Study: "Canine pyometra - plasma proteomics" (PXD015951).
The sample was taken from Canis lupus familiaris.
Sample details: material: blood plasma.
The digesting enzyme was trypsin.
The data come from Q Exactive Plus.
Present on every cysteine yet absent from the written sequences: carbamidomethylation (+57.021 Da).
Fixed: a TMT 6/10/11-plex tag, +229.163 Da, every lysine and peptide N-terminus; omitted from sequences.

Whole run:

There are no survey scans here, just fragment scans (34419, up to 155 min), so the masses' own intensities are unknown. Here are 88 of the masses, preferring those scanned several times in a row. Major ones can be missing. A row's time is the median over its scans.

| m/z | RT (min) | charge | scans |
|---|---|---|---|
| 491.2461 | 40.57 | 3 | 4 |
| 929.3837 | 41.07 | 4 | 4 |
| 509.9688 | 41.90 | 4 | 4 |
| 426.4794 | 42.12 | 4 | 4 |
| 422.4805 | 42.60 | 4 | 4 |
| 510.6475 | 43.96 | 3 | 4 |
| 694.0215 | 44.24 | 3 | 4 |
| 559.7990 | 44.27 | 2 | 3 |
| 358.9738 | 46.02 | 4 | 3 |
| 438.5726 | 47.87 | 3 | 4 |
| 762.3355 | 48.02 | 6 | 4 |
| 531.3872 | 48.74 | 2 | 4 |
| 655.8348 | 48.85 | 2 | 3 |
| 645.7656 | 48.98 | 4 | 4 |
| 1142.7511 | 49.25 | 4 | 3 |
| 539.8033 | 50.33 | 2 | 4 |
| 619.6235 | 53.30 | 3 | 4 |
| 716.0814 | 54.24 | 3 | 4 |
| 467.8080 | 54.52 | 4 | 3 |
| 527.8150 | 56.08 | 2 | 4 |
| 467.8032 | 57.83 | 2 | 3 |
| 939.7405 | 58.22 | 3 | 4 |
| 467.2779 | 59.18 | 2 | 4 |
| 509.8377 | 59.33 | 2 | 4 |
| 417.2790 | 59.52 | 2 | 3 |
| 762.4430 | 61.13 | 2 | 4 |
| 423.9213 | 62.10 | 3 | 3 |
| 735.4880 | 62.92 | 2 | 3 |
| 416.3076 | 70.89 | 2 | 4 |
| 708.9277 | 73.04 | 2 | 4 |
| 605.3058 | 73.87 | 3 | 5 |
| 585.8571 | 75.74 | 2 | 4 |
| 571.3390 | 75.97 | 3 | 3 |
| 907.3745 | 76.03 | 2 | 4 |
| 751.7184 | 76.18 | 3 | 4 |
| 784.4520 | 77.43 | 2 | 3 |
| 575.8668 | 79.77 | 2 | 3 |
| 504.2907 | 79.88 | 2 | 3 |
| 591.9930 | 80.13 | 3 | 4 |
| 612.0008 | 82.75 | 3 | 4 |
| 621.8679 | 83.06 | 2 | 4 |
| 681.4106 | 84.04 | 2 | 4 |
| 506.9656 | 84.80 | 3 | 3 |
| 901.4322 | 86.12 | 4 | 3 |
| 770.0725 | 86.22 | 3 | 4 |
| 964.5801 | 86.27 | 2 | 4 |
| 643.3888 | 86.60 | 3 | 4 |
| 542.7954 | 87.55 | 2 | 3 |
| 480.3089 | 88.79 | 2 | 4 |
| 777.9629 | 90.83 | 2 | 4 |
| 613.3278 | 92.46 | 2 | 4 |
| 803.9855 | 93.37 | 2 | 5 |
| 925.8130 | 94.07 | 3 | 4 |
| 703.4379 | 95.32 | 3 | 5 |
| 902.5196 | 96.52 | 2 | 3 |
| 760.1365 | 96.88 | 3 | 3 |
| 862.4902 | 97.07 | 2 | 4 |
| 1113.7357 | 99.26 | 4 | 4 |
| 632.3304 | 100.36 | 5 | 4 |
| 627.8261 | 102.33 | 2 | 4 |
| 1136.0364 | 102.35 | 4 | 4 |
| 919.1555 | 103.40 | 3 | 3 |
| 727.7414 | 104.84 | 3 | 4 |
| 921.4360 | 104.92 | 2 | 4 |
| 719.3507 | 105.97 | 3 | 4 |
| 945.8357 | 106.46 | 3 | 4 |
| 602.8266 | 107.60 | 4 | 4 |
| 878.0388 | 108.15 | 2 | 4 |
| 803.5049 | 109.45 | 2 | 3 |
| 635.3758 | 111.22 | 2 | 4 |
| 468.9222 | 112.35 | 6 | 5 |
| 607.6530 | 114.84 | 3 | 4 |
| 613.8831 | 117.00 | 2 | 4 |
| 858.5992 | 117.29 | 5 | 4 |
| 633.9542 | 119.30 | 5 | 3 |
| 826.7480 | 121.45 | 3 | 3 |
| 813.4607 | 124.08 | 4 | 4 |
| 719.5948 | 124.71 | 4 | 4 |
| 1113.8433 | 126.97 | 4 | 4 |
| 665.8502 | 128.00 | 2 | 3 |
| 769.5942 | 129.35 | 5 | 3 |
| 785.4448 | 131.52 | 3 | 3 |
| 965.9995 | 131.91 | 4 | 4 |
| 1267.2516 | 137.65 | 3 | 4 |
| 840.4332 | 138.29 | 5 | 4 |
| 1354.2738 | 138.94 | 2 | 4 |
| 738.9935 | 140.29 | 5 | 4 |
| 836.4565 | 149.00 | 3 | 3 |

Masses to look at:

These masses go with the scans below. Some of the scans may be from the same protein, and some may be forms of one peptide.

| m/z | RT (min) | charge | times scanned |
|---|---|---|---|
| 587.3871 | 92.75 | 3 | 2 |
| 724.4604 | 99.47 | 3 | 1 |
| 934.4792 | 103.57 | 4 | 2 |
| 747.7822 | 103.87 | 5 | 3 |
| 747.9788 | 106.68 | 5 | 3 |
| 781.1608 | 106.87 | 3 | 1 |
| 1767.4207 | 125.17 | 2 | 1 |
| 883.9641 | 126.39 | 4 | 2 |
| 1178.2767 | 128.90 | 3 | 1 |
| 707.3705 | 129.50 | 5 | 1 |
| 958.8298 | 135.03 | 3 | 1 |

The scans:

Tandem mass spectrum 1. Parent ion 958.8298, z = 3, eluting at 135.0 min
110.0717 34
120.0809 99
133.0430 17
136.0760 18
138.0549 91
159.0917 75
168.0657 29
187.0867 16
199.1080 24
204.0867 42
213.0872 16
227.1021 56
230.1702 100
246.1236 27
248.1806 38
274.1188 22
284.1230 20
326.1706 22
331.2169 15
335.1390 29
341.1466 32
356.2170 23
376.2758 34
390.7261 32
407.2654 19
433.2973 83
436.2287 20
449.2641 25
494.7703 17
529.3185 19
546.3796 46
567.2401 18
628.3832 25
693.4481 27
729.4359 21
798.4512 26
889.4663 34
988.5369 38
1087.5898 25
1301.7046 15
Peaks accounted for: {"b1": 331.2169, "b3": 529.3185, "b4": 628.3832, "b5": 729.4359, "b6": 889.4663, "b7": 988.5369, "b8": 1087.5898, "b10": 1301.7046, "int. LDP": 326.1706, "int. PEN": 341.1466, "int. PENPE": 567.2401, "imm(F)": 120.0809, "imm(C(cam))": 133.0430, "imm(W)": 159.0917, "tag ion": 230.1702}
Top candidate: TPTVTCVVVDLDPENPEVQISWF
Chance of being right: 0.85
Could also be: something unlisted (confidence 0.15)

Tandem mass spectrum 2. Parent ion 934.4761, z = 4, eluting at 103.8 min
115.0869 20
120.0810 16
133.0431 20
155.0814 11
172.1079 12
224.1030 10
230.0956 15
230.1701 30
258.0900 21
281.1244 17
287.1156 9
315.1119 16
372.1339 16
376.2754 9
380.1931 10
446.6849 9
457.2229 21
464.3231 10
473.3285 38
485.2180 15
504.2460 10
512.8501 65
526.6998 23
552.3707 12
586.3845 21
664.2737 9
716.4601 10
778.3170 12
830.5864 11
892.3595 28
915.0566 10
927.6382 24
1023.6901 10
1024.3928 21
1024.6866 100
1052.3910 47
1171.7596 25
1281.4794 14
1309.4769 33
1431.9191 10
Peaks accounted for: {"y1": 376.2754, "y2": 473.3285, "y3": 830.5864, "y4": 927.6382, "y4 2+": 464.3231, "y5": 1024.6866, "y5 2+": 512.8501, "y6": 1171.7596, "y6 2+": 586.3845, "y8": 1431.9191, "y8 2+": 716.4601, "y13 2+": 915.0566, "b2": 504.2460, "b3": 664.2737, "b4": 778.3170, "b5": 892.3595, "b6": 1052.3910, "b8": 1309.4769, "a6": 1024.3928, "a8": 1281.4794, "int. PG": 155.0814, "int. CP-CO": 230.0956, "int. CP": 258.0900, "int. CPG": 315.1119, "int. NCP": 372.1339, "int. PGCGL": 485.2180, "int. PPK": 552.3707, "imm(F)": 120.0810, "imm(C(cam))": 133.0431, "tag ion": 230.1701}
Top candidate: CNCNNCPCPGCGLLGGPSVFIFPPKPK
Chance of being right: 0.99
Could also be: none

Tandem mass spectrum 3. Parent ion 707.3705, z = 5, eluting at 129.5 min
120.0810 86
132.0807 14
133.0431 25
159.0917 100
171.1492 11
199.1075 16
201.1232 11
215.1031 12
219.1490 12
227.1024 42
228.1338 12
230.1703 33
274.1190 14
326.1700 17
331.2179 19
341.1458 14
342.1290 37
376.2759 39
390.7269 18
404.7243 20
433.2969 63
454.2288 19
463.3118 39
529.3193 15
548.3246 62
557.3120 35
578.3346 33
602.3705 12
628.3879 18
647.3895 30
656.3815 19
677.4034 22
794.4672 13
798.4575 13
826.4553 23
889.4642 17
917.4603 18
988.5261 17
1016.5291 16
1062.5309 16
Peaks accounted for: {"y1": 376.2759, "y2": 433.2969, "y3": 548.3246, "y4": 647.3895, "y5": 794.4672, "b1": 331.2179, "b3": 557.3120, "b4": 656.3815, "b6": 917.4603, "b7": 1016.5291, "a3": 529.3193, "a4": 628.3879, "a6": 889.4642, "int. PE-CO": 199.1075, "int. VT": 201.1232, "int. VD": 215.1031, "int. PE": 227.1024, "int. VQ": 228.1338, "int. SW": 274.1190, "int. PEV": 326.1700, "int. DPE": 342.1290, "int. PEVQ": 454.2288, "imm(F)": 120.0810, "imm(C(cam))": 133.0431, "imm(W)": 159.0917, "tag ion": 230.1703}
Top candidate: TPEVTCVVVDLDPEDPEVQISWFVDGK with an M+1 precursor
Chance of being right: 0.60
Could also be: TPTVTCVVVDLDPENPEVQISWFVDSK (confidence 0.30)

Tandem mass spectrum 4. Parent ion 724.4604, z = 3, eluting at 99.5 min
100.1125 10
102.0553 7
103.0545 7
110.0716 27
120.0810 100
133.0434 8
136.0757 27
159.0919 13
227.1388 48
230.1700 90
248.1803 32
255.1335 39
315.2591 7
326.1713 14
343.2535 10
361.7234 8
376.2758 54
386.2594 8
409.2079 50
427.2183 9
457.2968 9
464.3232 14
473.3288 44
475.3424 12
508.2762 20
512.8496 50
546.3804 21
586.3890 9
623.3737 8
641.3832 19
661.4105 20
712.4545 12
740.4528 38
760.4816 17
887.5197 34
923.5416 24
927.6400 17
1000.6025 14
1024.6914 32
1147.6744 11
Compared with scan 2, this peptide measures about 1563.52 Da lighter. Shared peaks include that scan's y1, y2, y4, y4 2+, y5, y5 2+ and y6 2+.
Peaks accounted for: {"y1": 376.2758, "y2": 473.3288, "y4": 927.6400, "y4 2+": 464.3232, "y5": 1024.6914, "y5 2+": 512.8496, "y6 2+": 586.3890, "b1": 343.2535, "b3": 457.2968, "b5": 641.3832, "b6": 740.4528, "b7": 887.5197, "b8": 1000.6025, "b9": 1147.6744, "b5-H2O": 623.3737, "a1": 315.2591, "a6": 712.4545, "imm(F)": 120.0810, "tag ion": 230.1700}
Top candidate: LGGPSVFIFPPKPK
Chance of being right: 0.99
Could also be: none

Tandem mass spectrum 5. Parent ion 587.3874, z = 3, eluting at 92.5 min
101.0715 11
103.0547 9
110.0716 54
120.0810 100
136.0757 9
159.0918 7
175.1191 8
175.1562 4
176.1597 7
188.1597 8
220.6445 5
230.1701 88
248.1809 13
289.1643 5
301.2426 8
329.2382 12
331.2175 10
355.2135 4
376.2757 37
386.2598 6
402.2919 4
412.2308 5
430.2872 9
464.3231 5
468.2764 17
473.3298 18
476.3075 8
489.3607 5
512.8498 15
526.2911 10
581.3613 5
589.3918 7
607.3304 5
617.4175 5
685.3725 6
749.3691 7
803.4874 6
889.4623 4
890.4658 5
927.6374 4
Against scan 4, this peptide measures about 411.22 Da lighter. Shared peaks include scan 4's y1, y2, y4, y4 2+ and y5 2+. Moved by the same mass: that scan's b6 to 329.2382 (b1 here), b7 to 476.3075 (b2 here), b8 to 589.3918 (b3 here).
Peaks accounted for: {"y1": 376.2757, "y2": 473.3298, "y4": 927.6374, "y4 2+": 464.3231, "y5 2+": 512.8498, "b1": 329.2382, "b2": 476.3075, "b3": 589.3918, "a1": 301.2426, "imm(F)": 120.0810, "tag ion": 230.1701}
Top candidate: VFIFPPKPK
Chance of being right: 0.99
Could also be: none

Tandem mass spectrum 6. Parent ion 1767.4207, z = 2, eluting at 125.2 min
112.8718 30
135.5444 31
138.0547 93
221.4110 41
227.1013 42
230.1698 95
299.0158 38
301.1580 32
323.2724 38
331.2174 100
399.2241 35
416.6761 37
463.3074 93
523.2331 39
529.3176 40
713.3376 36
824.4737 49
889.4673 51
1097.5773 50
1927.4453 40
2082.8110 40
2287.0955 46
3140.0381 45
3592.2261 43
Peaks accounted for: {"y2": 463.3074, "y5": 824.4737, "y7": 1097.5773, "b1": 331.2174, "b3": 529.3176, "b6": 889.4673, "int. PTVT": 399.2241, "tag ion": 230.1698}
Top candidate: TPTVTCVVVDLDPENPEVQISWFVDSK with an M+1 precursor
Chance of being right: 0.60
Could also be: something unlisted (confidence 0.40)

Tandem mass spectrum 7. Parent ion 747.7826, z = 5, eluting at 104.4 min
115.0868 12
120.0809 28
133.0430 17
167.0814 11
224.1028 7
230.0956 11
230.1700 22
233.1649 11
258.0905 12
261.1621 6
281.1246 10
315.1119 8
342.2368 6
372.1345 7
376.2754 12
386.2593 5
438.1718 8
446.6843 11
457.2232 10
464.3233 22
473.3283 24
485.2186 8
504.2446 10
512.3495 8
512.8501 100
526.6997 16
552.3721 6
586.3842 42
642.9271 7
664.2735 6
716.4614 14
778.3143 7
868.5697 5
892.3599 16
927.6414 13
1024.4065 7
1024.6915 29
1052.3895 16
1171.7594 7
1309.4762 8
The same neutral mass as scan 2, at another charge. Shared peaks include scan 2's y2, y4, y4 2+, y5, y5 2+, y6, y6 2+ and y8 2+.
Peaks accounted for: {"y1": 376.2754, "y2": 473.3283, "y4": 927.6414, "y4 2+": 464.3233, "y5": 1024.6915, "y5 2+": 512.8501, "y5 3+": 342.2368, "y6": 1171.7594, "y6 2+": 586.3842, "y7 2+": 642.9271, "y8 2+": 716.4614, "b2": 504.2446, "b3": 664.2735, "b4": 778.3143, "b5": 892.3599, "b6": 1052.3895, "b8": 1309.4762, "int. CP-CO": 230.0956, "int. FI-CO": 233.1649, "int. CP": 258.0905, "int. FI": 261.1621, "int. CPG": 315.1119, "int. NCP": 372.1345, "int. PGCGL": 485.2186, "int. PPK": 552.3721, "imm(F)": 120.0809, "imm(C(cam))": 133.0430, "tag ion": 230.1700}
Top candidate: CNCNNCPCPGCGLLGGPSVFIFPPKPK
Chance of being right: 0.99
Could also be: none

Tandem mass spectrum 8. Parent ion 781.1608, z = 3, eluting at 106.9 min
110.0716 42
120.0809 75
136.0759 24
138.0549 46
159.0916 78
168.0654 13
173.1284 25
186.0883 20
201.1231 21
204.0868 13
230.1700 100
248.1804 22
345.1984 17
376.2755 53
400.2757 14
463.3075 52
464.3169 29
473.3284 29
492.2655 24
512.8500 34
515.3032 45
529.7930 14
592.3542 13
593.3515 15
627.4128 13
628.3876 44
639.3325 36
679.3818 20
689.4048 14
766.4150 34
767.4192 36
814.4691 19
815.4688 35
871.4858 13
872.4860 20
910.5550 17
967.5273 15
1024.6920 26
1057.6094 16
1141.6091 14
Compared with scan 4, this peptide measures about 170.10 Da heavier. The peaks in common include that scan's y1, y2, y5 and y5 2+. Moved by the same mass: scan 4's b6 to 910.5550 (b8 here).
Peaks accounted for: {"y1": 376.2755, "y2": 473.3284, "y5": 1024.6920, "y5 2+": 512.8500, "b2": 400.2757, "b8": 910.5550, "imm(F)": 120.0809, "tag ion": 230.1700}
Top candidate: GLLGGPSVFIFPPKPK
Chance of being right: 0.99
Could also be: none

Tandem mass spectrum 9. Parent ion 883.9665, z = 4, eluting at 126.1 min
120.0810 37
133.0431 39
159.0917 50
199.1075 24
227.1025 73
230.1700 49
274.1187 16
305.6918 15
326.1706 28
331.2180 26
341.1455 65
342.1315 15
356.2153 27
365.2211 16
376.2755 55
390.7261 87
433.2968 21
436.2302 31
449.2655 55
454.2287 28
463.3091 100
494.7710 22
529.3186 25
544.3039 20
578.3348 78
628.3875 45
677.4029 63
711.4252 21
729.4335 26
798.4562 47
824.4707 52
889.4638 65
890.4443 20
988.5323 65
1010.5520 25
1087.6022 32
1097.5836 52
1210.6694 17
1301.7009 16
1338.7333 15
Against scan 1, this peptide measures about 658.37 Da heavier. Recurring here: that scan's b1, b3, b4, b5, b6, b7, b8 and b10.
Peaks accounted for: {"y1": 376.2755, "y2": 463.3091, "y3": 578.3348, "y4": 677.4029, "y5": 824.4707, "y6": 1010.5520, "y7": 1097.5836, "y8": 1210.6694, "y9": 1338.7333, "b1": 331.2180, "b3": 529.3186, "b4": 628.3875, "b5": 729.4335, "b6": 889.4638, "b7": 988.5323, "b8": 1087.6022, "b10": 1301.7009, "b5-H2O": 711.4252, "int. PT": 199.1075, "int. PE": 227.1025, "int. SW": 274.1187, "int. LDP": 326.1706, "int. PEN": 341.1455, "int. DPE": 342.1315, "int. PEVQ": 454.2287, "imm(F)": 120.0810, "imm(C(cam))": 133.0431, "imm(W)": 159.0917, "tag ion": 230.1700}
Top candidate: TPTVTCVVVDLDPENPEVQISWFVDSK
Chance of being right: 0.99
Could also be: none

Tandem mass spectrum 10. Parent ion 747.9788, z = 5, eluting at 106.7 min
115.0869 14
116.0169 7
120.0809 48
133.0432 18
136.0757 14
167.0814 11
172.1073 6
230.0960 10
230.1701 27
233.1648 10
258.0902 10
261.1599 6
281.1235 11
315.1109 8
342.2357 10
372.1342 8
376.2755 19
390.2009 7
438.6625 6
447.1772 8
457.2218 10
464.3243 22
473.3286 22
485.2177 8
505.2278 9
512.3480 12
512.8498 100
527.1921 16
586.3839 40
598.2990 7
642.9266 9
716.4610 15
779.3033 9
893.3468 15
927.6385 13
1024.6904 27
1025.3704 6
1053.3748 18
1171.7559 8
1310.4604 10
Compared with scan 7, this peptide measures about 0.98 Da heavier. Recurring here: scan 7's y4 2+, y5, y5 2+, y5 3+, y6, y6 2+, y7 2+ and y8 2+. Shifted by that mass: that scan's b2 to 505.2278, b4 to 779.3033, b5 to 893.3468, b6 to 1053.3748, b8 to 1310.4604.
Peaks accounted for: {"y1": 376.2755, "y2": 473.3286, "y4": 927.6385, "y4 2+": 464.3243, "y5": 1024.6904, "y5 2+": 512.8498, "y5 3+": 342.2357, "y6": 1171.7559, "y6 2+": 586.3839, "y7 2+": 642.9266, "y8 2+": 716.4610, "b1": 390.2009, "b2": 505.2278, "b4": 779.3033, "b5": 893.3468, "b6": 1053.3748, "b8": 1310.4604, "int. CP-CO": 230.0960, "int. FI-CO": 233.1648, "int. CP": 258.0902, "int. FI": 261.1599, "int. CPG": 315.1109, "int. NCP": 372.1342, "int. PGCGL": 485.2177, "int. PGCGLL": 598.2990, "imm(F)": 120.0809, "imm(C(cam))": 133.0432, "tag ion": 230.1701}
Top candidate: CN(+0.98)CNNCPCPGCGLLGGPSVFIFPPKPK
Chance of being right: 0.95
Could also be: none

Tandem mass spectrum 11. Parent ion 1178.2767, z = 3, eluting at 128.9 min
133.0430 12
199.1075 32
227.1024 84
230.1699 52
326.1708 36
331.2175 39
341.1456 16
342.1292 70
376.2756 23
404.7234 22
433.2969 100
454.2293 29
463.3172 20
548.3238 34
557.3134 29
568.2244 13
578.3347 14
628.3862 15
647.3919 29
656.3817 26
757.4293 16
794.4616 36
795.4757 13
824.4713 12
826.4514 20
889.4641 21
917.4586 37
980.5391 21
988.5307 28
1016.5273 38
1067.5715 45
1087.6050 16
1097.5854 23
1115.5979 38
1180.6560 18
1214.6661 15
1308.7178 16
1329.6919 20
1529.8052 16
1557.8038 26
Peaks accounted for: {"y1": 376.2756, "y2": 433.2969, "y3": 548.3238, "y4": 647.3919, "y5": 794.4616, "y6": 980.5391, "y7": 1067.5715, "y8": 1180.6560, "y9": 1308.7178, "b1": 331.2175, "b3": 557.3134, "b4": 656.3817, "b5": 757.4293, "b6": 917.4586, "b7": 1016.5273, "b8": 1115.5979, "b9": 1214.6661, "b10": 1329.6919, "b12": 1557.8038, "b8-H2O": 1097.5854, "a4": 628.3862, "a6": 889.4641, "a7": 988.5307, "a8": 1087.6050, "a12": 1529.8052, "int. PE-CO": 199.1075, "int. PE": 227.1024, "int. PEV": 326.1708, "int. DPE": 342.1292, "int. PEVQ": 454.2293, "int. PEDPE": 568.2244, "imm(C(cam))": 133.0430, "tag ion": 230.1699}
Top candidate: TPEVTCVVVDLDPEDPEVQISWFVDGK with an M+1 precursor
Chance of being right: 0.90
Could also be: none

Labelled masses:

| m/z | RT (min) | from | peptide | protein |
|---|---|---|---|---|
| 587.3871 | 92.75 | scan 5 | VFIFPPKPK | Ig-like domain-containing protein (A0A8I3P2N6) |
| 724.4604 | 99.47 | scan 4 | LGGPSVFIFPPKPK | Ig-like domain-containing protein (A0A8I3P2N6) |
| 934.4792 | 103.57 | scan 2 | CNCNNCPCPGCGLLGGPSVFIFPPKPK | Ig-like domain-containing protein (A0A8I3P2N6) |
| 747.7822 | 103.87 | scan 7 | CNCNNCPCPGCGLLGGPSVFIFPPKPK | Ig-like domain-containing protein (A0A8I3P2N6) |
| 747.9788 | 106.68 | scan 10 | CN(+0.98)CNNCPCPGCGLLGGPSVFIFPPKPK | Ig-like domain-containing protein (A0A8I3P2N6) |
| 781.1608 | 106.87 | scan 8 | GLLGGPSVFIFPPKPK | Ig-like domain-containing protein (A0A8I3P2N6) |
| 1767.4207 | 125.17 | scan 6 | TPTVTCVVVDLDPENPEVQISWFVDSK with an M+1 precursor (uncertain) | Ig-like domain-containing protein (A0A8I3P2N6), if the peptide is right |
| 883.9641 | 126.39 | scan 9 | TPTVTCVVVDLDPENPEVQISWFVDSK | Ig-like domain-containing protein (A0A8I3P2N6) |
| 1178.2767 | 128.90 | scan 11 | TPEVTCVVVDLDPEDPEVQISWFVDGK with an M+1 precursor | Ig-like domain-containing protein (A0A8C0Q6U1) |
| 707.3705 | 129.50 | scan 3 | TPEVTCVVVDLDPEDPEVQISWFVDGK with an M+1 precursor (uncertain) | Ig-like domain-containing protein (A0A8C0Q6U1), if the peptide is right |
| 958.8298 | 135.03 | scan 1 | TPTVTCVVVDLDPENPEVQISWF | Ig-like domain-containing protein (A0A8I3P2N6) |

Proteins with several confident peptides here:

- Scans 1, 2, 4, 5, 7, 8, 9 and 10: 6 peptides of Ig-like domain-containing protein (A0A8I3P2N6). These scans cover residues 245-271 and 279-305 of its 472 residues. Scan 6 may belong here too.